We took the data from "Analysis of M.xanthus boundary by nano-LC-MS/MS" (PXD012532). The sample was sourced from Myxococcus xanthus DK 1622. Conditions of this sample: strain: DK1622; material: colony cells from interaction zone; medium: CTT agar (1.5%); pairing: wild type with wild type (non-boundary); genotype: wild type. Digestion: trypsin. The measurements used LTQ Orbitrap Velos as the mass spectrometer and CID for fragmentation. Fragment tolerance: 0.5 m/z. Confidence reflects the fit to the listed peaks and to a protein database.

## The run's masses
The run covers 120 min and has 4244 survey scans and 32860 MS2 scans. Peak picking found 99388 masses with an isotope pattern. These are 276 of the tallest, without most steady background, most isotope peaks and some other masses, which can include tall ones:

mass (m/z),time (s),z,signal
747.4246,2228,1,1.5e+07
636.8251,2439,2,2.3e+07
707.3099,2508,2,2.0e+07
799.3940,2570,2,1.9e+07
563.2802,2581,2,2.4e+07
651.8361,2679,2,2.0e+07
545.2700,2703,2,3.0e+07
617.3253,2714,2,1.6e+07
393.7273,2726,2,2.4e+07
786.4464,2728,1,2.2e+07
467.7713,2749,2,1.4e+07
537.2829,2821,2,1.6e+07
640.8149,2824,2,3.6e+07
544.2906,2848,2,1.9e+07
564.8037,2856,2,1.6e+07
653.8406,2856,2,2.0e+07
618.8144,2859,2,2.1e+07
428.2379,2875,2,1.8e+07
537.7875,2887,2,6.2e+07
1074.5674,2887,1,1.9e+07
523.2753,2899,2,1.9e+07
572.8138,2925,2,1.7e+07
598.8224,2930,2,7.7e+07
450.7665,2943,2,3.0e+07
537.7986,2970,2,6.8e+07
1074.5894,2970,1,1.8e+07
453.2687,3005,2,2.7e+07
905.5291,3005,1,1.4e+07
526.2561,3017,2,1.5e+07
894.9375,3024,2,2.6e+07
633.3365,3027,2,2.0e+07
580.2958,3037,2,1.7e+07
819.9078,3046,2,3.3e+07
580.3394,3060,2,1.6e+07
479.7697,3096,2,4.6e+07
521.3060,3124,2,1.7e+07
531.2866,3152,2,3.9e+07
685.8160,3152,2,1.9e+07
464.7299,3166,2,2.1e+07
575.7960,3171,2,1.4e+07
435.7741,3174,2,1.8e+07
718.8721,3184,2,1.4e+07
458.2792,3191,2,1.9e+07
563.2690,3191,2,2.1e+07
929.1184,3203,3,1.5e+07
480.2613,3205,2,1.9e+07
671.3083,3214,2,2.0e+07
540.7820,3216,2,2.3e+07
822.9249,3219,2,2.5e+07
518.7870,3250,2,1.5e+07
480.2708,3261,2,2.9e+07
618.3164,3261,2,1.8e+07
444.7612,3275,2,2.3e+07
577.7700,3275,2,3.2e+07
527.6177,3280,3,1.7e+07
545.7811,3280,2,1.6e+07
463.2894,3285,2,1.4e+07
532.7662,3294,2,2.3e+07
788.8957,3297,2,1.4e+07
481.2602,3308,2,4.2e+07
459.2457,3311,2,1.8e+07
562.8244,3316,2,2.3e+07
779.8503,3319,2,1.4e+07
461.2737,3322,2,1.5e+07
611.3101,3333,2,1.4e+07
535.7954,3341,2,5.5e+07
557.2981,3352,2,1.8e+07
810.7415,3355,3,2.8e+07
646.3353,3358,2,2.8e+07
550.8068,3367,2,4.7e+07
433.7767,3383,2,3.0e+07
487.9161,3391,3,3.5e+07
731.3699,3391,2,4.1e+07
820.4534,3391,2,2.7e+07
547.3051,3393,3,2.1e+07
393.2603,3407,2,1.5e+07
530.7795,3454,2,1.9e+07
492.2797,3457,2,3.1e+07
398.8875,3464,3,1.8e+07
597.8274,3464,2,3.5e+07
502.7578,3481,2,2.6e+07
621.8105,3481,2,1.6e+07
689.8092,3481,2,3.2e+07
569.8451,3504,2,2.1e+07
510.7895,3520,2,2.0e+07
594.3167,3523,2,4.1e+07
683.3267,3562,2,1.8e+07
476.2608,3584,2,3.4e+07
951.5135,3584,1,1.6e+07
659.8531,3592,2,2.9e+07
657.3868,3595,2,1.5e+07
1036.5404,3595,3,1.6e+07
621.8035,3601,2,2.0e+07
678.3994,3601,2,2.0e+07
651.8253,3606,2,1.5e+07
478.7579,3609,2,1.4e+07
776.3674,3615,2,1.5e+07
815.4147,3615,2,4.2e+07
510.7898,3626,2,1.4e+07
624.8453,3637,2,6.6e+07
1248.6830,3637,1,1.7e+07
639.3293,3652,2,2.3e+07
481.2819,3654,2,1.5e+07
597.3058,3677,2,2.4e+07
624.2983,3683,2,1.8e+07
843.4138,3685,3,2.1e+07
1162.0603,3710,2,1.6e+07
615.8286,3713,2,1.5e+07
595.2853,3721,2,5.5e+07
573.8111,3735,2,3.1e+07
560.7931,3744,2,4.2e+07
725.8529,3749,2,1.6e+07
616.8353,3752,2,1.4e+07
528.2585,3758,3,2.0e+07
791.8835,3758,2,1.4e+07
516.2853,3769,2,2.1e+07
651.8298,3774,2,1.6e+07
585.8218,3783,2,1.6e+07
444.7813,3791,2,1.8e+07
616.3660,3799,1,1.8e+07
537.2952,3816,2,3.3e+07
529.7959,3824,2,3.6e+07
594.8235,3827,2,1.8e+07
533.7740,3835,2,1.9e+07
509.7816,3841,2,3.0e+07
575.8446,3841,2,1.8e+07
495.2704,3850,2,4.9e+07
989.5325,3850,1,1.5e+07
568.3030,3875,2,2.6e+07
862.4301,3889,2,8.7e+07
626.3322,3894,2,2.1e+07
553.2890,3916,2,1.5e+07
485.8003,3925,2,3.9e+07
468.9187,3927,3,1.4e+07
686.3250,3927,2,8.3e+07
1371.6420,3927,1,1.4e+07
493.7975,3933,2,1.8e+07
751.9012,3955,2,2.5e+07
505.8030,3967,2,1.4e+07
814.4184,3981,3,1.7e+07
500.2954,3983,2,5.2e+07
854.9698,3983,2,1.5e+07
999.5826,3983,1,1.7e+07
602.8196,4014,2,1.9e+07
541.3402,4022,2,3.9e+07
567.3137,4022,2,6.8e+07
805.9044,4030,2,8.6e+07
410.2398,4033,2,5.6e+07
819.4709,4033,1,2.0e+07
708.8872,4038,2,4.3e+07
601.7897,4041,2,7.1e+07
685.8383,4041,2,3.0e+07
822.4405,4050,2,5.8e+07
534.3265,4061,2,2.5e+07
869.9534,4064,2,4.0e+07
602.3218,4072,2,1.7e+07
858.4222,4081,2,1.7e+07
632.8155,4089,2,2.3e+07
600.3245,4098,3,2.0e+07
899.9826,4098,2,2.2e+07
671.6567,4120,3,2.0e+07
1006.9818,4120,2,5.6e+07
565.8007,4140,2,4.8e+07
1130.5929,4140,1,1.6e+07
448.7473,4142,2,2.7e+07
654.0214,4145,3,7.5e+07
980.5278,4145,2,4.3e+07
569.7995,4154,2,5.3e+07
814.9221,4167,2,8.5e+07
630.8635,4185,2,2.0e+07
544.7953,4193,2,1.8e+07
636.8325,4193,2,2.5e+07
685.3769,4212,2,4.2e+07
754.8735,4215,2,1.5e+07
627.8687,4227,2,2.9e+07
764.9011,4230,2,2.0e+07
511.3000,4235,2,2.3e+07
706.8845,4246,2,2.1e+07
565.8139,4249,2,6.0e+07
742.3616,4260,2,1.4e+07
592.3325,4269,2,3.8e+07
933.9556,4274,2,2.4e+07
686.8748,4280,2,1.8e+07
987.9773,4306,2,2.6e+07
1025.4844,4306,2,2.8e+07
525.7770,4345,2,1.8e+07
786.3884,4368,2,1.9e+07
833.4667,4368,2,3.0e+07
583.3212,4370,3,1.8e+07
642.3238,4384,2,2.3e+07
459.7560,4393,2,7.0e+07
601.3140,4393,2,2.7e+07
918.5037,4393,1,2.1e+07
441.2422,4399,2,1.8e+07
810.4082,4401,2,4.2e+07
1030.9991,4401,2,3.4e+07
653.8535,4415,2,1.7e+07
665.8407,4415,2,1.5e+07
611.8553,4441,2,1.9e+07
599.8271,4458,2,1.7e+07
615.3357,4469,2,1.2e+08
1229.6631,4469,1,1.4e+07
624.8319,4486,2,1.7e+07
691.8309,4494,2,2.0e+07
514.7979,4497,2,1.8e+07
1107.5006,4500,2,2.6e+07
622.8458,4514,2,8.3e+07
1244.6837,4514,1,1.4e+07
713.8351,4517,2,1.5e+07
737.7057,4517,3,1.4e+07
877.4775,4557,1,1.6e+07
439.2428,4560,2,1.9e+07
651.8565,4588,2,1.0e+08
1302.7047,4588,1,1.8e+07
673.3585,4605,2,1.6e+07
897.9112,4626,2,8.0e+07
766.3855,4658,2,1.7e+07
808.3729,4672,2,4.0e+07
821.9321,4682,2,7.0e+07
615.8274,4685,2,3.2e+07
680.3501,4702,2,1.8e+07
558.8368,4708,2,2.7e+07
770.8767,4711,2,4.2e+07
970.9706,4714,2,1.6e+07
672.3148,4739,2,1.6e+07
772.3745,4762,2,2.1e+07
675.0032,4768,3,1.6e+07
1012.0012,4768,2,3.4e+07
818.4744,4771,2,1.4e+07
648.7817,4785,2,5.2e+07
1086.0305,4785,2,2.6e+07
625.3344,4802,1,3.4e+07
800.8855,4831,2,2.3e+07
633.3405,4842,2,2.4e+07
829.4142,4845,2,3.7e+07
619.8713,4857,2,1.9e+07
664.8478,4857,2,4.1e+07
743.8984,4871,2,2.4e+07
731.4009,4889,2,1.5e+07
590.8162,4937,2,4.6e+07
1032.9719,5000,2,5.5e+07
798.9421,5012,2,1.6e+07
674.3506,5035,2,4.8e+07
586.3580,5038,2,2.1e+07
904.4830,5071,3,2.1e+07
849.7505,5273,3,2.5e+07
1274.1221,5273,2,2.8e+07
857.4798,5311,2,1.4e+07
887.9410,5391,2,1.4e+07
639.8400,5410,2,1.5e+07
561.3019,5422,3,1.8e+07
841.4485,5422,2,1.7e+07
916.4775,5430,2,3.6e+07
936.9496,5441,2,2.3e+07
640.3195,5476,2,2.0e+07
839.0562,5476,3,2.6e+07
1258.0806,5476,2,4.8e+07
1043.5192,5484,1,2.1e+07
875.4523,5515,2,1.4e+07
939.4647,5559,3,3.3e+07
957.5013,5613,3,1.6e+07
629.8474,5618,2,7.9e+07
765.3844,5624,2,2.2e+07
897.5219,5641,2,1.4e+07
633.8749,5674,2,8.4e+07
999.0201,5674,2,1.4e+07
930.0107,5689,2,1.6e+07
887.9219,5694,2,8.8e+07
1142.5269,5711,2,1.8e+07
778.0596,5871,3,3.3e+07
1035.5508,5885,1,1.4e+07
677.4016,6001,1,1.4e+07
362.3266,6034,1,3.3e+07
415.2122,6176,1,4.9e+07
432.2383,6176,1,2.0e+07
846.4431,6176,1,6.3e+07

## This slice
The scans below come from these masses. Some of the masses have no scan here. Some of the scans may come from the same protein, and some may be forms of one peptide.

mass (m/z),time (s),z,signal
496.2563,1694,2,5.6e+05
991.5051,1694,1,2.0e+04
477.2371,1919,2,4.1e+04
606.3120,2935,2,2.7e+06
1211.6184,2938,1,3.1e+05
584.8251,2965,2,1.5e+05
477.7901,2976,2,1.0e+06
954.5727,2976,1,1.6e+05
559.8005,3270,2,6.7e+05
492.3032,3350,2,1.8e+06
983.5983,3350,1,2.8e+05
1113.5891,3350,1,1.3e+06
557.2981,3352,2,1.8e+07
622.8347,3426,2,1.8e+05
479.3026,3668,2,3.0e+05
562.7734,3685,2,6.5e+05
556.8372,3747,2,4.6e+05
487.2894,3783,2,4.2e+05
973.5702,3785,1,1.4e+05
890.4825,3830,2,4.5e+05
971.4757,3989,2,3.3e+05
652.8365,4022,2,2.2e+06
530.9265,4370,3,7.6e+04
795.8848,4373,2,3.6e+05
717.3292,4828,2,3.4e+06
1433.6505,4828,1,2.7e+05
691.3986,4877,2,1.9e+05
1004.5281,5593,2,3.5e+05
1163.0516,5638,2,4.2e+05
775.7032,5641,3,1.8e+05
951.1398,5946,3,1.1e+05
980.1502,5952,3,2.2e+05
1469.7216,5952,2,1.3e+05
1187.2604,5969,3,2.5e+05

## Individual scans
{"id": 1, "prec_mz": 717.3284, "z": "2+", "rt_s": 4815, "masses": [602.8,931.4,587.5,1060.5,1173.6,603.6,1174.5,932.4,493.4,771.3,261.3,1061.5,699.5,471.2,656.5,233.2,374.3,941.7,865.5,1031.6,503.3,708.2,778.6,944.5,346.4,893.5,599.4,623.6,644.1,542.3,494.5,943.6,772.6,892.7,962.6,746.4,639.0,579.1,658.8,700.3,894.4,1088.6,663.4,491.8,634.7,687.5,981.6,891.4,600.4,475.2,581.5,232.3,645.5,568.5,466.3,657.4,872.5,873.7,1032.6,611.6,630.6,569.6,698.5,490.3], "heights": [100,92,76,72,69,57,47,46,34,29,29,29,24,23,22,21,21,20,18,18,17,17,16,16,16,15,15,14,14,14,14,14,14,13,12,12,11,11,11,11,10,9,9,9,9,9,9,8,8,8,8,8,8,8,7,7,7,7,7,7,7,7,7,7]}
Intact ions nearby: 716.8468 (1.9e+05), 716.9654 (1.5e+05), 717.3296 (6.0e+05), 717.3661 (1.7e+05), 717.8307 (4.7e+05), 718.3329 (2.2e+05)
Interpretation: FILEC[+57.0215]DYFNGR
Reliability: 99%
From: Oxidoreductase, short chain dehydrogenase/reductase family (MXAN_0211, Q1DFT0)
Assigned peaks: 232.3 = y2; 233.2 = a2; 261.3 = b2; 346.4 = y3 or a3; 374.3 = b3; 466.3 = y7²⁺; 475.2 = y4-H2O or a4; 493.4 = y4; 494.5 = y4 isotope; 503.3 = b4; 587.5 = y9²⁺; 644.1 = y10²⁺; 645.5 = b5-H2O; 656.5 = y5; 657.4 = y5 isotope; 663.4 = b5; 771.3 = y6; 778.6 = b6; 931.4 = y7; 932.4 = y7 isotope; 941.7 = b7; 1060.5 = y8; 1061.5 = y8 isotope; 1088.6 = b8; 1173.6 = y9; 1174.5 = y9 isotope

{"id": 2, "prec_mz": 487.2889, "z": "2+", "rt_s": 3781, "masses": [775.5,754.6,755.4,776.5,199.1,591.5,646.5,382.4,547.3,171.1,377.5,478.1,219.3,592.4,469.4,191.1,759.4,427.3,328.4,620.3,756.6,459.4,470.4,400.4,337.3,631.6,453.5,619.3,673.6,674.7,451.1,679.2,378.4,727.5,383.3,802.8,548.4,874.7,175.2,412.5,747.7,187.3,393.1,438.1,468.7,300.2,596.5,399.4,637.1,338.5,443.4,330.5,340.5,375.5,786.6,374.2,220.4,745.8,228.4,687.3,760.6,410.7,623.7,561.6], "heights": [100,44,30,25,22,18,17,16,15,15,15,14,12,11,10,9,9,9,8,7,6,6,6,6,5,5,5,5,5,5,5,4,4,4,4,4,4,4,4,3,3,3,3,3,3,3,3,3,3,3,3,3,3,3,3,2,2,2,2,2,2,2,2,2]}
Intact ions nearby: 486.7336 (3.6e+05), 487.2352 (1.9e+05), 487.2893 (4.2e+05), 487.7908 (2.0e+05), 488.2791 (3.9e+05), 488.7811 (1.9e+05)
Interpretation: VVEVPVGFK
Reliability: 95%
From: Phosphoglucomutase (pgm, Q1D2S8)
Assigned peaks: 171.1 = a2; 199.1 = b2; 300.2 = a3; 427.3 = b4; 478.1 = precursor-H2O²⁺; 547.3 = y5; 548.4 = y5 isotope; 646.5 = y6; 775.5 = y7; 776.5 = y7 isotope

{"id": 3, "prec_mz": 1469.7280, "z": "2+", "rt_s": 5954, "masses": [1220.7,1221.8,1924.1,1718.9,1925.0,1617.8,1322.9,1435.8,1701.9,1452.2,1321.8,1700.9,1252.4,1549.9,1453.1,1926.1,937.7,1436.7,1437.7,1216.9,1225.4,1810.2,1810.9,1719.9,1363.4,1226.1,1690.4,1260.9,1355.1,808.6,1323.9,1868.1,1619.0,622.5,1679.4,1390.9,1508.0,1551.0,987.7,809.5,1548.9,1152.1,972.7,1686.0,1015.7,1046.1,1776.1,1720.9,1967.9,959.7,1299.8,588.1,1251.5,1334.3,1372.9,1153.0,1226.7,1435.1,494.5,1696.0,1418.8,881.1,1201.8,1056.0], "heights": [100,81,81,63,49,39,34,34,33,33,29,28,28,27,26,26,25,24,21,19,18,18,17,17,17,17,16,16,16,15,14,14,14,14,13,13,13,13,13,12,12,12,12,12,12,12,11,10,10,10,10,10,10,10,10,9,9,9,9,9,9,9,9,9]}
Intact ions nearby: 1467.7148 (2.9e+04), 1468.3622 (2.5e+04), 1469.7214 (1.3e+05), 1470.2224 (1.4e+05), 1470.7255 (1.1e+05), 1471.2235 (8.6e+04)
Interpretation: SIAFAPEDALGGNFLNTPWESVQTAFR
Reliability: 99%
From: Enoyl-[acyl-carrier-protein] reductase [NADH] (MXAN_6034, Q1CZK4)
Assigned peaks: 622.5 = y5; 808.6 = y7; 987.7 = a10; 1015.7 = b10; 1220.7 = y10; 1221.8 = y10 isotope; 1225.4 = y22²⁺; 1226.7 = b13-NH3; 1260.9 = y23²⁺; 1321.8 = y11; 1334.3 = y24²⁺; 1390.9 = b14; 1418.8 = y12-NH3; 1435.8 = y12; 1436.7 = y12 isotope; 1548.9 = y13; 1617.8 = b16; 1619.0 = b16 isotope; 1696.0 = y14; 1700.9 = b17-H2O; 1701.9 = b17-NH3; 1718.9 = b17; 1719.9 = b17 isotope; 1924.1 = y17; 1925.0 = y17 isotope

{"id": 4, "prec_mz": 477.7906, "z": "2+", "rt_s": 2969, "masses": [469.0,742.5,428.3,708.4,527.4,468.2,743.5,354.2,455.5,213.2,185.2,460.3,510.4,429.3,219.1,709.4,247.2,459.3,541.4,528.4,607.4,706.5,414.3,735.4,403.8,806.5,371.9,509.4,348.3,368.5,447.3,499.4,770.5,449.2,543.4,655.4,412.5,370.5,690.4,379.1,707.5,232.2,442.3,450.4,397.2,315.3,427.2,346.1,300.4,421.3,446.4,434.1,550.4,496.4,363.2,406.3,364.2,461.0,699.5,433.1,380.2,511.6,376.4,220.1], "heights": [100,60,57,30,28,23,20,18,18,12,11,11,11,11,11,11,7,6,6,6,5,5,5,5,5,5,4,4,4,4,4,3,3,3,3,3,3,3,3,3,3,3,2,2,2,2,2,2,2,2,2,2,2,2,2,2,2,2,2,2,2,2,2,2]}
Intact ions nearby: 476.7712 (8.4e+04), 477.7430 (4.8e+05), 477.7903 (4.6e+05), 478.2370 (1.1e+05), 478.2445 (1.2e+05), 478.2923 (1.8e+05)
Interpretation: LVSNIPVGR
Reliability: 99%
From: Oxidoreductase, short chain dehydrogenase/reductase family (MXAN_0211, Q1DFT0)
Assigned peaks: 185.2 = a2; 213.2 = b2; 232.2 = y2; 397.2 = b4-NH3; 414.3 = b4; 421.3 = y8²⁺; 428.3 = y4; 429.3 = y4 isotope; 469.0 = precursor-H2O²⁺; 509.4 = b5-H2O; 510.4 = b5-NH3; 527.4 = b5; 528.4 = b5 isotope; 541.4 = y5; 607.4 = b6-NH3; 655.4 = y6; 706.5 = b7-NH3; 707.5 = b7-NH3 isotope; 742.5 = y7; 743.5 = y7 isotope

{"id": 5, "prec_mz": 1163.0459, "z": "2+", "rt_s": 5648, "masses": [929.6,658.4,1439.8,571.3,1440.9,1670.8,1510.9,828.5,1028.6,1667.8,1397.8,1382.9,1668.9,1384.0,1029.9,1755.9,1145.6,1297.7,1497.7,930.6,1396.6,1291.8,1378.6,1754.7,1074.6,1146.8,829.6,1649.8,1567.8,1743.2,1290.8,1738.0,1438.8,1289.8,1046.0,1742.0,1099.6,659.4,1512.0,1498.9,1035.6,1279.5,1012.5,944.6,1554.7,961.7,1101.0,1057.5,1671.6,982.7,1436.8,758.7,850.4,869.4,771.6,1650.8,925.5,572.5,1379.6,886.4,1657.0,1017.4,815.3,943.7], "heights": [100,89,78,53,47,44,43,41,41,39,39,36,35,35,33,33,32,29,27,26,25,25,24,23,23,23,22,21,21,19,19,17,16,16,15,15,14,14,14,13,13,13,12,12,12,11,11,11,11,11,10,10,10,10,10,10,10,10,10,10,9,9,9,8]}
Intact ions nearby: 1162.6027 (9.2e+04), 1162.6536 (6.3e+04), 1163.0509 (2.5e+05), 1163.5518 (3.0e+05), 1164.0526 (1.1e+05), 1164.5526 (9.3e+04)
Interpretation: GYDTFAC[+57.0215]AGPWAVTGLSPADLR
Reliability: 99%
From: Fumarylacetoacetate hydrolase family protein (MXAN_5926, Q1CZW0)
Assigned peaks: 571.3 = y5; 572.5 = y5 isotope; 658.4 = y6; 659.4 = y6 isotope; 771.6 = y7; 815.3 = b7; 828.5 = y8; 829.6 = y8 isotope; 886.4 = b8; 929.6 = y9; 930.6 = y9 isotope; 1012.5 = a10; 1028.6 = y10; 1099.6 = y11; 1279.5 = b12-H2O; 1297.7 = b12; 1378.6 = b13-H2O; 1379.6 = b13-H2O isotope; 1382.9 = y13; 1384.0 = y13 isotope; 1396.6 = b13; 1439.8 = y14; 1440.9 = y14 isotope; 1497.7 = b14; 1498.9 = b14 isotope; 1510.9 = y15; 1512.0 = y15 isotope; 1554.7 = b15; 1649.8 = b16-H2O; 1650.8 = b16-H2O isotope; 1667.8 = b16; 1668.9 = b16 isotope; 1670.8 = y16; 1671.6 = y16 isotope; 1742.0 = y17; 1743.2 = y17 isotope; 1754.7 = b17

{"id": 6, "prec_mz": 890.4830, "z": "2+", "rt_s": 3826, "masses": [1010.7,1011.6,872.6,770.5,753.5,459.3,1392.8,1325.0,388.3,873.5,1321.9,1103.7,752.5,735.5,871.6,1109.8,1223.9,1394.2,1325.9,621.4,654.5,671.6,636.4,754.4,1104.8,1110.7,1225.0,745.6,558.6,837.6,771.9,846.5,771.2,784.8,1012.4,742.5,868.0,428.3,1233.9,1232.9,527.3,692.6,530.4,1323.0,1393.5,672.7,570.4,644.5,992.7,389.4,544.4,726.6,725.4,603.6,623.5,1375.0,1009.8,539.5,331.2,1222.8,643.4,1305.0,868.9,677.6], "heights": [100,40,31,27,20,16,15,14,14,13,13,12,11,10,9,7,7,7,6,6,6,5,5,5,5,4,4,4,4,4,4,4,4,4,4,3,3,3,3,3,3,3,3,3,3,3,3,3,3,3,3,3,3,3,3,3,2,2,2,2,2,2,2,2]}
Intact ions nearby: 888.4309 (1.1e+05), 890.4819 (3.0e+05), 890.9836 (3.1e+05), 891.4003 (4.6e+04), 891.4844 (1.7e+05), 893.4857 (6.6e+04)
Interpretation: LGEGVTNVPGGQLVAPGSK
Reliability: 99%
From: Adventurous gliding motility protein AglU (aglU, Q1D806)
Assigned peaks: 388.3 = y4; 389.4 = y4 isotope; 428.3 = a5; 459.3 = y5; 539.5 = b6-H2O; 558.6 = y6; 643.4 = a7; 742.5 = a8; 752.5 = b8-H2O; 753.5 = b8-NH3; 754.4 = b8-NH3 isotope; 770.5 = b8; 992.7 = y11-H2O; 1010.7 = y11; 1011.6 = y11 isotope; 1222.8 = b13; 1223.9 = y13; 1225.0 = y13 isotope; 1321.9 = b14; 1323.0 = b14 isotope; 1325.0 = y14; 1325.9 = y14 isotope; 1375.0 = b15-H2O; 1392.8 = b15

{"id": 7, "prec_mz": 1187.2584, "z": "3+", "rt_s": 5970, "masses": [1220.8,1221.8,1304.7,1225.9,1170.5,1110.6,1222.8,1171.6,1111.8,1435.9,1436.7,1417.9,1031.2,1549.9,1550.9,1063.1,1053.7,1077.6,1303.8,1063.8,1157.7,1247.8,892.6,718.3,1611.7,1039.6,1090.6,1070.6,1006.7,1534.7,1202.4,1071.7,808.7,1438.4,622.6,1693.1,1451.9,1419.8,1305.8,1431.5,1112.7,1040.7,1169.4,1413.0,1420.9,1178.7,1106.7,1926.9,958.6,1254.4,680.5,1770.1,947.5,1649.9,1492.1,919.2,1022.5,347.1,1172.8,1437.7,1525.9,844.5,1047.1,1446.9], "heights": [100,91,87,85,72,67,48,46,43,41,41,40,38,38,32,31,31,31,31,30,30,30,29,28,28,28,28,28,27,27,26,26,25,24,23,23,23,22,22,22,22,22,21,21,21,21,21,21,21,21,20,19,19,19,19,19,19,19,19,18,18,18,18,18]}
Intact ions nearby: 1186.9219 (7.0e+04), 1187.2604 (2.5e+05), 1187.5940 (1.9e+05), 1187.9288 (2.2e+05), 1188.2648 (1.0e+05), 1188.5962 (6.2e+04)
Against scan 3, the neutral mass is about 621.31 Da heavier. Recurring here: that scan's y5, y7, y10 and y12.
Interpretation: VDGVLHSIAFAPEDALGGN[+0.9840]FLNTPWESVQTAFR
Reliability: 55%
Alternative assignments: VDGVLHSIAFAPEDALGGNFLN[+0.9840]TPWESVQTAFR 20%; something unlisted 25%
The peaks do not settle the modification site.
From: Enoyl-[acyl-carrier-protein] reductase [NADH] (MXAN_6034, Q1CZK4), if the peptide is right
Assigned peaks, taking the likeliest candidate: 622.6 = y5; 680.5 = a7; 808.7 = y7; 892.6 = b9; 1006.7 = b20²⁺; 1039.6 = b10; 1040.7 = b10 isotope; 1063.1 = b21²⁺; 1106.7 = y9-NH3; 1110.6 = b11; 1170.5 = b23²⁺; 1220.8 = y10; 1221.8 = y10 isotope; 1225.9 = y22²⁺; 1417.9 = y26-H2O²⁺ or y12-H2O; 1435.9 = y12; 1436.7 = y12 isotope; 1451.9 = b14; 1693.1 = b17

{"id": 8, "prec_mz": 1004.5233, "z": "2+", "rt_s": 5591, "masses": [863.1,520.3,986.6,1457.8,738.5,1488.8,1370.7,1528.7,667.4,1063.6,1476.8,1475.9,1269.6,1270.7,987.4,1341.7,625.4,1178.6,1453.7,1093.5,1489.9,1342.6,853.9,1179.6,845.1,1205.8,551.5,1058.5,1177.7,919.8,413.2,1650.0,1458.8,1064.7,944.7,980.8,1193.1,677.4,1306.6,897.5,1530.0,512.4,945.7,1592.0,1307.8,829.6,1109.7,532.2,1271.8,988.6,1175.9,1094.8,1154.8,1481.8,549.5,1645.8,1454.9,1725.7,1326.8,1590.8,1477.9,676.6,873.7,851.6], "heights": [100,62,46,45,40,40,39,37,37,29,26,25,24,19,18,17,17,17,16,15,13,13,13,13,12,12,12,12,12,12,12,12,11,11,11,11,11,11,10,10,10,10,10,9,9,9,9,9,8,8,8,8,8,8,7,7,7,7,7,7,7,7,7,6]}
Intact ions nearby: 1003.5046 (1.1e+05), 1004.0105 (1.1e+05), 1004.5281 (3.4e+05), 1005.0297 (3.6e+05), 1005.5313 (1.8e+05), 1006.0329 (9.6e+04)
Interpretation: LGLPVASTC[+57.0215]EELAFPYLK
Reliability: 99%
From: Uncharacterized protein (MXAN_4674, Q1D3D3)
Assigned peaks: 520.3 = y4; 551.5 = b6; 667.4 = y5; 738.5 = y6; 851.6 = y7; 863.1 = y15²⁺; 919.8 = y16²⁺; 1109.7 = y9; 1269.6 = y10; 1270.7 = b12; 1271.8 = b12 isotope; 1341.7 = b13; 1342.6 = b13 isotope; 1370.7 = y11; 1457.8 = y12; 1458.8 = y12 isotope; 1488.8 = b14; 1489.9 = b14 isotope; 1528.7 = y13

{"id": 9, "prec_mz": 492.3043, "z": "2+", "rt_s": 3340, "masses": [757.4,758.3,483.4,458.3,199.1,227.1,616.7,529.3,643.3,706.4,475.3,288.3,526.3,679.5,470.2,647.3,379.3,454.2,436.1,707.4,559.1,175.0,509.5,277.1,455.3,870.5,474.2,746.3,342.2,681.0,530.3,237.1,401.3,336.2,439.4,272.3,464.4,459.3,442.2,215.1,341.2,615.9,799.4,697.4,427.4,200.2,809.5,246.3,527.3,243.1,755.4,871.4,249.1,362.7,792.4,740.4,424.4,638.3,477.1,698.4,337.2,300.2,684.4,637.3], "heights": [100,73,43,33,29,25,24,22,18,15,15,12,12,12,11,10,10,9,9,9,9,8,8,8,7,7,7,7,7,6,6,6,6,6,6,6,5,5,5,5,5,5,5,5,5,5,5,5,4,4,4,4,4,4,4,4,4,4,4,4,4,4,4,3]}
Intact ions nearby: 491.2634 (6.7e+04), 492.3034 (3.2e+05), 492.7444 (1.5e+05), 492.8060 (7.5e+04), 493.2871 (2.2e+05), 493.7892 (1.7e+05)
Interpretation: LINNAGILR
Reliability: 99%
From: Oxidoreductase, short chain dehydrogenase/reductase family (MXAN_0211, Q1DFT0)
Assigned peaks: 175.0 = y1; 199.1 = a2; 227.1 = b2; 288.3 = y2; 341.2 = b3; 379.3 = y7²⁺; 401.3 = y3; 436.1 = y8²⁺; 455.3 = b4; 458.3 = y4; 459.3 = y4 isotope; 483.4 = precursor-H2O²⁺; 526.3 = b5; 527.3 = b5 isotope; 529.3 = y5; 530.3 = y5 isotope; 643.3 = y6; 740.4 = y7-NH3; 757.4 = y7; 792.4 = b8-NH3; 809.5 = b8; 870.5 = y8; 871.4 = y8 isotope

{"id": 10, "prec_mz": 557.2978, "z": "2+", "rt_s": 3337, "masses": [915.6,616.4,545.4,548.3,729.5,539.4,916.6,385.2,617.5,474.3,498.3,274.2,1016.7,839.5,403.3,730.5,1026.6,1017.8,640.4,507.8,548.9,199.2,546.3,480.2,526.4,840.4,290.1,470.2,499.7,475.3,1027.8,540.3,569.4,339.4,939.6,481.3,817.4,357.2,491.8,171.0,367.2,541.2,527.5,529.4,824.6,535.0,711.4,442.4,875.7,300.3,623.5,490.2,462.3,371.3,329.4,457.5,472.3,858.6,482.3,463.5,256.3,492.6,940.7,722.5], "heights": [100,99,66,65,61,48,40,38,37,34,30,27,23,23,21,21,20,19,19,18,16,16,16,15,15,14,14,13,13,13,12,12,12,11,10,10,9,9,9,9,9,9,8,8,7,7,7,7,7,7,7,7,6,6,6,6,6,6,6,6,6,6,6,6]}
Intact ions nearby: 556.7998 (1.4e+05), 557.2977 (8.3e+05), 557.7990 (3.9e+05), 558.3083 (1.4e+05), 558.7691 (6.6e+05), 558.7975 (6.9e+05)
Interpretation: PTGELAAAIDR
Reliability: 90%
Assigned peaks: 171.0 = a2; 199.2 = b2; 256.3 = b3; 290.1 = y2; 357.2 = a4; 367.2 = b4-H2O; 385.2 = b4; 403.3 = y3; 474.3 = y4; 475.3 = y4 isotope; 480.2 = b5-H2O; 498.3 = b5; 545.4 = y5; 546.3 = y5 isotope; 548.3 = precursor-H2O²⁺; 569.4 = b6; 616.4 = y6; 617.5 = y6 isotope; 640.4 = b7; 711.4 = b8; 729.5 = y7; 730.5 = y7 isotope; 824.6 = b9; 858.6 = y8; 915.6 = y9; 916.6 = y9 isotope; 939.6 = b10; 940.7 = b10 isotope; 1016.7 = y10

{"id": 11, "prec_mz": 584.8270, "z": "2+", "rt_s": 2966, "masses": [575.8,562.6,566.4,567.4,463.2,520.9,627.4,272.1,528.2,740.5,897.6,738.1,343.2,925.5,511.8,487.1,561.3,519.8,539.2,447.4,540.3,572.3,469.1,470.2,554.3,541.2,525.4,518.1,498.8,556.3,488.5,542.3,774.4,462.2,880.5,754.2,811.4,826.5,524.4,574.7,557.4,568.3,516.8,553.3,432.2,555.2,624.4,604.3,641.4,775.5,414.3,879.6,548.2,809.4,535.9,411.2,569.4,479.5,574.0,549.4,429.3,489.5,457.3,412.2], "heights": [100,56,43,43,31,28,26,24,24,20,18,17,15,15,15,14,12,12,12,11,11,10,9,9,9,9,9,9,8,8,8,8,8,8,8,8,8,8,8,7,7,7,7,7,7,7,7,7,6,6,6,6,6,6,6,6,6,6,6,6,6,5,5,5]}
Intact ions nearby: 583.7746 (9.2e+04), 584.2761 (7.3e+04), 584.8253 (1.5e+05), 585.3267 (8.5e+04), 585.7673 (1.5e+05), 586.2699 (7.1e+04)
Interpretation: ATANALVNAAPR
Reliability: 99%
From: Uncharacterized protein (MXAN_4674, Q1D3D3)
Assigned peaks: 272.1 = y2; 343.2 = y3; 411.2 = b5-H2O; 414.3 = y4; 429.3 = b5; 463.2 = y9²⁺; 498.8 = y10²⁺; 524.4 = b6-H2O; 525.4 = b6-NH3; 528.2 = y5; 575.8 = precursor-H2O²⁺; 624.4 = b7-NH3; 627.4 = y6; 641.4 = b7; 740.5 = y7; 809.4 = b9-NH3; 811.4 = y8; 826.5 = b9; 880.5 = b10-NH3; 897.6 = b10; 925.5 = y9

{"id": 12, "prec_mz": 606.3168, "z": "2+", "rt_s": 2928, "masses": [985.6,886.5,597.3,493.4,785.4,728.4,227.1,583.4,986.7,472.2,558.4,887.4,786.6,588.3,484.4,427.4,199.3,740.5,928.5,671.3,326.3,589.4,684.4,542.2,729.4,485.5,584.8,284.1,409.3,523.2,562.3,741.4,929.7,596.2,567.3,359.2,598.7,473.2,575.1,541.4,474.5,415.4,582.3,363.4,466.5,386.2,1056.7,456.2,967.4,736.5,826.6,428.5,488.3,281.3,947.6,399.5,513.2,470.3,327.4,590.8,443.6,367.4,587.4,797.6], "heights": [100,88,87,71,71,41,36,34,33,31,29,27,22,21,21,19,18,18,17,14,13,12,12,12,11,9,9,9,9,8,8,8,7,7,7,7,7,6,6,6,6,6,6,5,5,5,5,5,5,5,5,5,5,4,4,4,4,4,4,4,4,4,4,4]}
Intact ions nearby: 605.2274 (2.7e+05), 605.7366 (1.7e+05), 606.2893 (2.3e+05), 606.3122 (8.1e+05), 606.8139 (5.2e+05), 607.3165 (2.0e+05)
Interpretation: IIVTGGAQGMGAH
Reliability: 99%
From: Oxidoreductase, short chain dehydrogenase/reductase family (MXAN_0211, Q1DFT0)
Assigned peaks: 199.3 = a2; 227.1 = y2; 284.1 = y3; 326.3 = b3; 409.3 = b4-H2O; 415.4 = y4; 427.4 = b4; 428.5 = b4 isotope; 466.5 = b5-H2O; 472.2 = y5; 473.2 = y5 isotope; 484.4 = b5; 485.5 = b5 isotope; 493.4 = y11²⁺; 541.4 = b6; 582.3 = y6-H2O; 597.3 = precursor-H2O²⁺; 671.3 = y7; 728.4 = y8; 729.4 = y8 isotope; 740.5 = b8; 741.4 = b8 isotope; 785.4 = y9; 786.6 = y9 isotope; 797.6 = b9; 886.5 = y10; 887.4 = y10 isotope; 928.5 = b10; 929.7 = b10 isotope; 967.4 = y11-H2O; 985.6 = y11 or b11; 1056.7 = b12

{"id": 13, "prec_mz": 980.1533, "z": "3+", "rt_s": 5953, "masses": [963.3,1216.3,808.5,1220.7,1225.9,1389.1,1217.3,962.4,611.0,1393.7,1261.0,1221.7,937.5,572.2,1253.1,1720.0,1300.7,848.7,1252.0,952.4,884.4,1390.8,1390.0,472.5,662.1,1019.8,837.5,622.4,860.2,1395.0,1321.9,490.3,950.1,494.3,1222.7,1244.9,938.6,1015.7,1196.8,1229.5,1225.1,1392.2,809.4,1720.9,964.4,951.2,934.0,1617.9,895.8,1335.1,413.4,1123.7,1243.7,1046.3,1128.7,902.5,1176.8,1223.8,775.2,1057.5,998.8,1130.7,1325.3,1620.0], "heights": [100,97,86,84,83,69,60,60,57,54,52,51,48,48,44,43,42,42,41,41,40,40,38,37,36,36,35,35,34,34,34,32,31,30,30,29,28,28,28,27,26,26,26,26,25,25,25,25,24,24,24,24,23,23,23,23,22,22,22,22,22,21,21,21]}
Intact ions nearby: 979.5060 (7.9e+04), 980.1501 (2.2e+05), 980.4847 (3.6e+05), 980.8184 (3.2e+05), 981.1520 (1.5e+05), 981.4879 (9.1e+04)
Same neutral mass as scan 3, at another charge and at about the same time. The peaks in common include scan 3's b14, b16, y5, y7, y10, y11, y22²⁺ and y23²⁺.
Interpretation: SIAFAPEDALGGNFLNTPWESVQTAFR
Reliability: 99%
From: Enoyl-[acyl-carrier-protein] reductase [NADH] (MXAN_6034, Q1CZK4)
Assigned peaks: 490.3 = b5; 494.3 = y4; 611.0 = y10²⁺; 622.4 = y5; 775.2 = y13²⁺; 808.5 = y7; 809.4 = y7 isotope; 848.7 = y14²⁺; 860.2 = b17²⁺; 884.4 = b9-H2O; 902.5 = b9; 934.0 = y16²⁺; 937.5 = y8; 938.6 = y8 isotope; 962.4 = y17²⁺; 1015.7 = b10; 1123.7 = y9; 1176.8 = y21²⁺; 1220.7 = y10; 1221.7 = y10 isotope; 1225.1 = y22²⁺; 1243.7 = b13; 1261.0 = y23²⁺; 1321.9 = y11; 1325.3 = y24-H2O²⁺; 1390.8 = b14; 1617.9 = b16

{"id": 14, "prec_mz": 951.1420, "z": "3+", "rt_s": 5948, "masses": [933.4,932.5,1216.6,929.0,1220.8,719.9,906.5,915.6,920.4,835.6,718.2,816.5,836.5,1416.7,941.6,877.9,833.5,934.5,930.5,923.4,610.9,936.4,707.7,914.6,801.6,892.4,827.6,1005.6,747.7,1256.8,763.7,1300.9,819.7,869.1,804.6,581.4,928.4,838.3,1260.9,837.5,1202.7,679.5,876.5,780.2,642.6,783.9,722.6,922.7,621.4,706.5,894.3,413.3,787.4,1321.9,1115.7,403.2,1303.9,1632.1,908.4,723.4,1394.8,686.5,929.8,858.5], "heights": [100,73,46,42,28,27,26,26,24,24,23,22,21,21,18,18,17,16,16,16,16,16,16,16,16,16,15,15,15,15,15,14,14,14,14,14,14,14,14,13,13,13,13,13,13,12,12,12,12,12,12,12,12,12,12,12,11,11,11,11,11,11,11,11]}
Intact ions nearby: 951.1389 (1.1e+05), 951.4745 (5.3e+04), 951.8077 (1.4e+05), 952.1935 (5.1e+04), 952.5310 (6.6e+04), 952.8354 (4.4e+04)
Against scan 13, the neutral mass is about 87.03 Da lighter. Shared peaks include scan 13's y10²⁺, y11 and y23²⁺. Moved by the same mass, divided by the ion's charge: that scan's b5 to 403.2 (b4 here), b10 to 928.4 (b9 here), b17²⁺ to 816.5 (b16²⁺ here).
Interpretation: IAFAPEDALGGNFLNTPWESVQTAFR
Reliability: 85%
Alternative assignments: something unlisted 15%
From: Enoyl-[acyl-carrier-protein] reductase [NADH] (MXAN_6034, Q1CZK4)
Assigned peaks: 403.2 = b4; 610.9 = y10²⁺; 787.4 = a8; 816.5 = b16²⁺; 920.4 = y8-NH3; 928.4 = b9; 1115.7 = b21²⁺; 1216.6 = y22-NH3²⁺ or y22-H2O²⁺; 1256.8 = b24-H2O²⁺; 1260.9 = y23²⁺; 1321.9 = y11; 1416.7 = b14

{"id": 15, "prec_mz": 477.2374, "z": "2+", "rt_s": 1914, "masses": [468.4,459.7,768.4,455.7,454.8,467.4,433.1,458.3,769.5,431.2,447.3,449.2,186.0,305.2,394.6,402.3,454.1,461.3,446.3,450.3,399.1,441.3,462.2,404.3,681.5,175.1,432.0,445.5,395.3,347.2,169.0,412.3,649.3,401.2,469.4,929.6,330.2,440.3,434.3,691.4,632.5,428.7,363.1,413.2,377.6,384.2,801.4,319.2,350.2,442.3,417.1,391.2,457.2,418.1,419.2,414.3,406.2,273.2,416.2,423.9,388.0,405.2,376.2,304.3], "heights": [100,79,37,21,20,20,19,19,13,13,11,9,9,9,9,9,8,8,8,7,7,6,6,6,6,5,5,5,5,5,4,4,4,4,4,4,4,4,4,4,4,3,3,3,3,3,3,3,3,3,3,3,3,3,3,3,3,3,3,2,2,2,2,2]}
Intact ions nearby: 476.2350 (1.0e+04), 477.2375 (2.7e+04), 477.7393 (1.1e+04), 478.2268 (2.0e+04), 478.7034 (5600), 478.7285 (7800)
Interpretation: GQSNYVSAK
Reliability: 95%
From: Oxidoreductase, short chain dehydrogenase/reductase family (MXAN_0211, Q1DFT0)
Assigned peaks: 186.0 = b2; 273.2 = b3; 305.2 = y3; 404.3 = y4; 449.2 = y8²⁺; 468.4 = precursor-H2O²⁺; 649.3 = b6; 681.5 = y6; 768.4 = y7; 769.5 = y7 isotope

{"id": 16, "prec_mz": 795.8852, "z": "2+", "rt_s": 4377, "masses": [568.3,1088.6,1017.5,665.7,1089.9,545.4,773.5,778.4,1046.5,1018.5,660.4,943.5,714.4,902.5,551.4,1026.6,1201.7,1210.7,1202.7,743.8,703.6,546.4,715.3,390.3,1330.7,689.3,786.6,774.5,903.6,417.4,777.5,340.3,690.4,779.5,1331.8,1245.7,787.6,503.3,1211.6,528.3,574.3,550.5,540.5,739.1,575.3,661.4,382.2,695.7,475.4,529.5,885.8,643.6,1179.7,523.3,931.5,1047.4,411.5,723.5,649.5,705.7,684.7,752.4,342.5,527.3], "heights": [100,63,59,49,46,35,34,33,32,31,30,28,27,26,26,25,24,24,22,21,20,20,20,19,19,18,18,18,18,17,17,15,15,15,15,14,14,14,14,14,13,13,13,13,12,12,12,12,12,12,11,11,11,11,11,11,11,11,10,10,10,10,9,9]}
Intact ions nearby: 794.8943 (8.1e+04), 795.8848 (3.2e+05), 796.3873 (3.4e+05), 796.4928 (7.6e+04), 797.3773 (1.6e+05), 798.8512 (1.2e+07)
Interpretation: YPELADELDQAAQK
Reliability: 99%
From: Uncharacterized protein (MXAN_4674, Q1D3D3)
Assigned peaks: 390.3 = b3; 417.4 = y4; 503.3 = b4; 527.3 = y5-H2O; 528.3 = y5-NH3; 545.4 = y5; 574.3 = b5; 660.4 = y6; 665.7 = y12²⁺; 689.3 = b6; 714.4 = y13²⁺; 773.5 = y7; 774.5 = y7 isotope; 902.5 = y8; 903.6 = y8 isotope; 931.5 = b8; 1017.5 = y9; 1018.5 = y9 isotope; 1046.5 = b9; 1047.4 = b9 isotope; 1088.6 = y10; 1201.7 = y11; 1202.7 = y11 isotope; 1245.7 = b11; 1330.7 = y12; 1331.8 = y12 isotope

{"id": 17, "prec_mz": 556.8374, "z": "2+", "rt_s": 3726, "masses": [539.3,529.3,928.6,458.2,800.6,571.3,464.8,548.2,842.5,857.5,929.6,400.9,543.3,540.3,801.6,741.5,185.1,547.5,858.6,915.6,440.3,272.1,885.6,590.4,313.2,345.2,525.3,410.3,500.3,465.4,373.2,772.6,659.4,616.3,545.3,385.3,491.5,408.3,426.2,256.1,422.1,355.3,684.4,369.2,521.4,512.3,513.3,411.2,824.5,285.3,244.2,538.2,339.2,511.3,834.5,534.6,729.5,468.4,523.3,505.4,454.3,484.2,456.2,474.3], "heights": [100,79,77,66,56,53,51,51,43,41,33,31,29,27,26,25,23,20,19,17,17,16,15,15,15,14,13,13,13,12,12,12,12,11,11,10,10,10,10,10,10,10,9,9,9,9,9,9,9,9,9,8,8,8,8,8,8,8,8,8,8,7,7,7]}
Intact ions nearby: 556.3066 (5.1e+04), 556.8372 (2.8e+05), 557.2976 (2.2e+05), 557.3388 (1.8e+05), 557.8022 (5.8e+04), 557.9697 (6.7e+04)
Interpretation: LAAGPLSTIAAK
Reliability: 99%
From: Enoyl-[acyl-carrier-protein] reductase [NADH] (MXAN_6034, Q1CZK4)
Assigned peaks: 185.1 = b2; 256.1 = b3; 285.3 = a4; 313.2 = b4; 385.3 = y4-NH3; 400.9 = y8²⁺; 410.3 = b5; 464.8 = y10²⁺; 500.3 = y11²⁺; 505.4 = b6-H2O; 523.3 = b6; 548.2 = precursor-H2O²⁺; 590.4 = y6; 800.6 = y8; 801.6 = y8 isotope; 824.5 = b9; 857.5 = y9; 858.6 = y9 isotope; 928.6 = y10; 929.6 = y10 isotope

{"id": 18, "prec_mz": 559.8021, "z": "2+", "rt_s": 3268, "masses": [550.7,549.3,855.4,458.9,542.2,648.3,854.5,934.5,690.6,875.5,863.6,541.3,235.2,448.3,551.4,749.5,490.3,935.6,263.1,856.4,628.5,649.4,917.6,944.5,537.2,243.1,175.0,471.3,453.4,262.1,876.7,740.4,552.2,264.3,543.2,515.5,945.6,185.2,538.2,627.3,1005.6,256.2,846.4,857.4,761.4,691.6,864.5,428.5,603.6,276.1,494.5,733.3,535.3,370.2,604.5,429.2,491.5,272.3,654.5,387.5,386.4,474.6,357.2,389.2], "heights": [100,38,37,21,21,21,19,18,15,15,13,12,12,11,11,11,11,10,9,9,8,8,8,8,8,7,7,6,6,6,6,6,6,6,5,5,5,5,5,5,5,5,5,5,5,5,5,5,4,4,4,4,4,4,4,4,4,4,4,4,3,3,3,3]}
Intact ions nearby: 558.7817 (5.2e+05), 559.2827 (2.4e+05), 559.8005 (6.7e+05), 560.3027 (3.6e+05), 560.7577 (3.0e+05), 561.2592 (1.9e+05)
Interpretation: LAANTVTWSR
Reliability: 99%
From: Oxidoreductase, short chain dehydrogenase/reductase family (MXAN_0211, Q1DFT0)
Assigned peaks: 175.0 = y1; 185.2 = b2; 256.2 = b3; 262.1 = y2; 370.2 = b4; 448.3 = y3; 458.9 = y8-H2O²⁺; 471.3 = b5; 549.3 = y4; 550.7 = precursor-H2O²⁺; 648.3 = y5; 649.4 = y5 isotope; 749.5 = y6; 846.4 = y7-NH3; 863.6 = y7; 864.5 = y7 isotope; 934.5 = y8; 935.6 = y8 isotope; 944.5 = b9; 945.6 = b9 isotope; 1005.6 = y9

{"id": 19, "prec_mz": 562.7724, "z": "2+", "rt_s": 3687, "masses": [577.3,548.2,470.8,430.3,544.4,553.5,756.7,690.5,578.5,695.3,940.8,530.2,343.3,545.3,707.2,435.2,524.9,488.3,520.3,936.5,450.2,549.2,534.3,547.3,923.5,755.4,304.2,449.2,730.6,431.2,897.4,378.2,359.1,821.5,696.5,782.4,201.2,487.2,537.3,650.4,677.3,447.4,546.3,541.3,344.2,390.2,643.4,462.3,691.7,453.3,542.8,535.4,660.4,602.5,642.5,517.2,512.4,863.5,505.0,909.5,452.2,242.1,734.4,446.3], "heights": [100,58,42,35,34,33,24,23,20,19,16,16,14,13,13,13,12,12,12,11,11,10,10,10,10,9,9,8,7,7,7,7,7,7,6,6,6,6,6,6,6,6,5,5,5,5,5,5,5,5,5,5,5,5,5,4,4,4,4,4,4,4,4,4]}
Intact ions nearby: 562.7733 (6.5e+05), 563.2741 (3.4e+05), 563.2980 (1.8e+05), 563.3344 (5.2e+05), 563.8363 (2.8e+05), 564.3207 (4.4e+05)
Interpretation: TSDMIFSPAR
Reliability: 99%
From: Fumarylacetoacetate hydrolase family protein (MXAN_5926, Q1CZW0)
Assigned peaks: 304.2 = b3; 343.3 = y3; 430.3 = y4; 431.2 = y4 isotope; 435.2 = b4; 512.4 = y9²⁺; 520.3 = a5; 530.2 = b5-H2O; 548.2 = b5; 549.2 = b5 isotope; 553.5 = precursor-H2O²⁺; 577.3 = y5; 578.5 = y5 isotope; 677.3 = b6-H2O; 690.5 = y6; 695.3 = b6; 696.5 = b6 isotope; 782.4 = b7; 821.5 = y7; 936.5 = y8

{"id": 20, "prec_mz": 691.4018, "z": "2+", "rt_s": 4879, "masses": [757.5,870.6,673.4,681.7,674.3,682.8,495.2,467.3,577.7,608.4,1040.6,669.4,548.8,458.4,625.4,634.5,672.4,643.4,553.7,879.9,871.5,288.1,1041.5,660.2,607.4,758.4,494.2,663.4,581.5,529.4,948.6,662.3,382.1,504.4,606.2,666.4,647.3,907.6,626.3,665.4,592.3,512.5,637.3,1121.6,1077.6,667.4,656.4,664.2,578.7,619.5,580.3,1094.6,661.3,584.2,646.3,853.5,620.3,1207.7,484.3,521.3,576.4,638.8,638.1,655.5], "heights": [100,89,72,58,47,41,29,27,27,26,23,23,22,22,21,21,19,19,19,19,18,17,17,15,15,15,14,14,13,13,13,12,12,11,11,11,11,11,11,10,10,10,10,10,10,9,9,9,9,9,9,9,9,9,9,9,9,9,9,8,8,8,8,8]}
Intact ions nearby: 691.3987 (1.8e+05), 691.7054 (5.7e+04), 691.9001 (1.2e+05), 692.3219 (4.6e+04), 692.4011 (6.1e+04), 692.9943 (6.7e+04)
Relative to scan 9, the neutral mass is about 398.19 Da heavier. Recurring here: that scan's y2, y4, y5, y6, y7 and y8. Moved by the same mass: scan 9's b4 to 853.5 (b9 here), b8 to 1207.7 (b13 here).
Interpretation: GGLNGLINNAGILR
Reliability: 99%
From: Oxidoreductase, short chain dehydrogenase/reductase family (MXAN_0211, Q1DFT0)
Assigned peaks: 288.1 = y2; 458.4 = y4; 484.3 = a6; 494.2 = b6-H2O; 495.2 = b6-NH3; 529.4 = y5; 607.4 = b7-H2O; 608.4 = b7-NH3; 625.4 = b7 or y6-H2O; 634.5 = y12²⁺; 643.4 = y6; 757.5 = y7; 758.4 = y7 isotope; 853.5 = b9; 870.6 = y8; 871.5 = y8 isotope; 1040.6 = y10; 1041.5 = y10 isotope; 1077.6 = b12-NH3; 1094.6 = b12; 1207.7 = b13

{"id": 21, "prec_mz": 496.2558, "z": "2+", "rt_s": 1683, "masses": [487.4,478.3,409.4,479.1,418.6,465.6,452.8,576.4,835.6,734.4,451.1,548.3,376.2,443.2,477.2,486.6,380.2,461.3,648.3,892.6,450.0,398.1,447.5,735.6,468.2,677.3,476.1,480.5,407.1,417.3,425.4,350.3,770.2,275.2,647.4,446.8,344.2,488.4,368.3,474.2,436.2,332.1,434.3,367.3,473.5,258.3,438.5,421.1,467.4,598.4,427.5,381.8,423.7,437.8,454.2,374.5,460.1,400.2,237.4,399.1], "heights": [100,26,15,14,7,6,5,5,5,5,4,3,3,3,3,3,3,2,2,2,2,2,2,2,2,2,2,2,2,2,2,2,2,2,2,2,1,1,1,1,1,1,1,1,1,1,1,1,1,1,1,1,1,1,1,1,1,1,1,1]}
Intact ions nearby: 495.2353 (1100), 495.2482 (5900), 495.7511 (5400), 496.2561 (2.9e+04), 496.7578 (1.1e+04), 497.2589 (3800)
Interpretation: VGTGTEATAGK
Reliability: 99%
From: Peptidyl-prolyl cis-trans isomerase (MXAN_6849, Q1CXA7)
Assigned peaks: 376.2 = y4; 409.4 = y9-H2O²⁺; 418.6 = y9²⁺; 487.4 = precursor-H2O²⁺; 576.4 = y6; 734.4 = y8; 735.6 = y8 isotope; 835.6 = y9; 892.6 = y10

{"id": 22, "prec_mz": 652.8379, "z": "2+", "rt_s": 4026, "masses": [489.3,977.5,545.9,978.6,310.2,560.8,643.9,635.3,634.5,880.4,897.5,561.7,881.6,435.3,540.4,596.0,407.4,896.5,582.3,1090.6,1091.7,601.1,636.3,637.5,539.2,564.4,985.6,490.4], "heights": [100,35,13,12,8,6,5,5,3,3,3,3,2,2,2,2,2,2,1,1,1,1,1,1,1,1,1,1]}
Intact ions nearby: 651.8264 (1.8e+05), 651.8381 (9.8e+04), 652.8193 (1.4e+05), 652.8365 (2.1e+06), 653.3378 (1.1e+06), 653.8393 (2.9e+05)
Interpretation: LTIPPEMGYGAR
Reliability: 90%
From: Peptidyl-prolyl cis-trans isomerase (MXAN_6849, Q1CXA7)
Assigned peaks: 310.2 = b3-H2O; 489.3 = y9²⁺; 545.9 = y10²⁺; 634.5 = b6-NH3; 643.9 = precursor-H2O²⁺; 880.4 = y8; 881.6 = y8 isotope; 977.5 = y9; 978.6 = y9 isotope

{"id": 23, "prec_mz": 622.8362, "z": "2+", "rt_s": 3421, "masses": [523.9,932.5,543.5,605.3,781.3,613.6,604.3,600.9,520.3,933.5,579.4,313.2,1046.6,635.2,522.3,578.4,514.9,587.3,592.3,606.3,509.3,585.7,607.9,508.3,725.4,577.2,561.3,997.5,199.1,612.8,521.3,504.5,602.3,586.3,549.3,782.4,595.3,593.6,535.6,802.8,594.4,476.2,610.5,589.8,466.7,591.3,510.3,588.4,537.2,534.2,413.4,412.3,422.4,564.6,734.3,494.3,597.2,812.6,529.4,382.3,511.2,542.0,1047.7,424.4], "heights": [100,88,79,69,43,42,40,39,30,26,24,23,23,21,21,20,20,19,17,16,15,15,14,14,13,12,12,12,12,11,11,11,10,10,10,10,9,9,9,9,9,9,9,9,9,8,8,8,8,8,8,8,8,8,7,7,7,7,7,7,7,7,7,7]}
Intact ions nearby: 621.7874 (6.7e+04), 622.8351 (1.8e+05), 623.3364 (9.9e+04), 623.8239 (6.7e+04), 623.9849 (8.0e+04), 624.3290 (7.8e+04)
Interpretation: VVNPTVDPTFR
Reliability: 99%
From: Phosphoglucomutase (pgm, Q1D2S8)
Assigned peaks: 199.1 = b2; 313.2 = b3; 382.3 = a4; 494.3 = b5-NH3; 520.3 = y4; 521.3 = y4 isotope; 523.9 = y9²⁺; 592.3 = b6-H2O; 610.5 = b6; 613.6 = precursor-H2O²⁺; 635.2 = y5; 725.4 = b7; 734.3 = y6; 932.5 = y8; 933.5 = y8 isotope; 1046.6 = y9; 1047.7 = y9 isotope

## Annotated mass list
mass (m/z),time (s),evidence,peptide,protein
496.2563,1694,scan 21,VGTGTEATAGK,Peptidyl-prolyl cis-trans isomerase (Q1CXA7)
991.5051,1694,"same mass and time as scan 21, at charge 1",VGTGTEATAGK,Peptidyl-prolyl cis-trans isomerase (Q1CXA7)
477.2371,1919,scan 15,GQSNYVSAK,"Oxidoreductase, short chain dehydrogenase/reductase family (Q1DFT0)"
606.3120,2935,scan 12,IIVTGGAQGMGAH,"Oxidoreductase, short chain dehydrogenase/reductase family (Q1DFT0)"
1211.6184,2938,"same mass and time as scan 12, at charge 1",IIVTGGAQGMGAH,"Oxidoreductase, short chain dehydrogenase/reductase family (Q1DFT0)"
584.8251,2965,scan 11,ATANALVNAAPR,Uncharacterized protein (Q1D3D3)
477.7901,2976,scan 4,LVSNIPVGR,"Oxidoreductase, short chain dehydrogenase/reductase family (Q1DFT0)"
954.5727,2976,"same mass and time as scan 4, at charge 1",LVSNIPVGR,"Oxidoreductase, short chain dehydrogenase/reductase family (Q1DFT0)"
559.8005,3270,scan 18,LAANTVTWSR,"Oxidoreductase, short chain dehydrogenase/reductase family (Q1DFT0)"
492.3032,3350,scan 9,LINNAGILR,"Oxidoreductase, short chain dehydrogenase/reductase family (Q1DFT0)"
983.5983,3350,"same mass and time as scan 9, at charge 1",LINNAGILR,"Oxidoreductase, short chain dehydrogenase/reductase family (Q1DFT0)"
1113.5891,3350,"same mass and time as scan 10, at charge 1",PTGELAAAIDR,-
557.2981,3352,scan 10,PTGELAAAIDR,-
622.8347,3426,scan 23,VVNPTVDPTFR,pgm
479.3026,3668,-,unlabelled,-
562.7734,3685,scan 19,TSDMIFSPAR,Fumarylacetoacetate hydrolase family protein (Q1CZW0)
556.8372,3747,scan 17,LAAGPLSTIAAK,Enoyl-[acyl-carrier-protein] reductase [NADH] (Q1CZK4)
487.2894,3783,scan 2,VVEVPVGFK,pgm
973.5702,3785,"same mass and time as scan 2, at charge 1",VVEVPVGFK,pgm
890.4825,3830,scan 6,LGEGVTNVPGGQLVAPGSK,aglU
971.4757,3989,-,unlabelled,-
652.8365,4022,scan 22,LTIPPEMGYGAR,Peptidyl-prolyl cis-trans isomerase (Q1CXA7)
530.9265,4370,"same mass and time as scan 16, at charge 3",YPELADELDQAAQK,Uncharacterized protein (Q1D3D3)
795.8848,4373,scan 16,YPELADELDQAAQK,Uncharacterized protein (Q1D3D3)
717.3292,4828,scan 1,FILEC[+57.0215]DYFNGR,"Oxidoreductase, short chain dehydrogenase/reductase family (Q1DFT0)"
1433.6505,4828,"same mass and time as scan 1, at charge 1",FILEC[+57.0215]DYFNGR,"Oxidoreductase, short chain dehydrogenase/reductase family (Q1DFT0)"
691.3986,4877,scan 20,GGLNGLINNAGILR,"Oxidoreductase, short chain dehydrogenase/reductase family (Q1DFT0)"
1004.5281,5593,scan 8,LGLPVASTC[+57.0215]EELAFPYLK,Uncharacterized protein (Q1D3D3)
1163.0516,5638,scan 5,GYDTFAC[+57.0215]AGPWAVTGLSPADLR,Fumarylacetoacetate hydrolase family protein (Q1CZW0)
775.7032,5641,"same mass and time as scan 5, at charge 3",GYDTFAC[+57.0215]AGPWAVTGLSPADLR,Fumarylacetoacetate hydrolase family protein (Q1CZW0)
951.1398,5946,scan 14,IAFAPEDALGGNFLNTPWESVQTAFR,Enoyl-[acyl-carrier-protein] reductase [NADH] (Q1CZK4)
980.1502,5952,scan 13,SIAFAPEDALGGNFLNTPWESVQTAFR,Enoyl-[acyl-carrier-protein] reductase [NADH] (Q1CZK4)
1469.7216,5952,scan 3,SIAFAPEDALGGNFLNTPWESVQTAFR,Enoyl-[acyl-carrier-protein] reductase [NADH] (Q1CZK4)
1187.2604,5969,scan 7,VDGVLHSIAFAPEDALGGN[+0.9840]FLNTPWESVQTAFR (uncertain),"Enoyl-[acyl-carrier-protein] reductase [NADH] (Q1CZK4), if the peptide is right"

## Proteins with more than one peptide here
- Scans 1, 4, 9, 12, 15, 18 and 20: 7 peptides of Oxidoreductase, short chain dehydrogenase/reductase family (MXAN_0211, Q1DFT0). These scans cover residues 8-20, 74-87, 154-162, 165-174, 207-215 and 228-238 of its 248 residues.
- Scans 2 and 23: 2 peptides of Phosphoglucomutase (pgm, Q1D2S8). These scans cover residues 255-265 and 365-373 of its 545 residues.
- Scans 3, 13, 14 and 17: 3 peptides of Enoyl-[acyl-carrier-protein] reductase [NADH] (MXAN_6034, Q1CZK4). These scans cover residues 90-116 and 184-195 of its 272 residues. Scan 7 may belong here too.
- Scans 5 and 19: 2 peptides of Fumarylacetoacetate hydrolase family protein (MXAN_5926, Q1CZW0). These scans cover residues 159-180 and 195-204 of its 256 residues.
- Scans 8, 11 and 16: 3 peptides of Uncharacterized protein (MXAN_4674, Q1D3D3). These scans cover residues 92-123 and 296-307 of its 325 residues.
- Scans 21 and 22: 2 peptides of Peptidyl-prolyl cis-trans isomerase (MXAN_6849, Q1CXA7). These scans cover residues 10-20 and 74-85 of its 107 residues.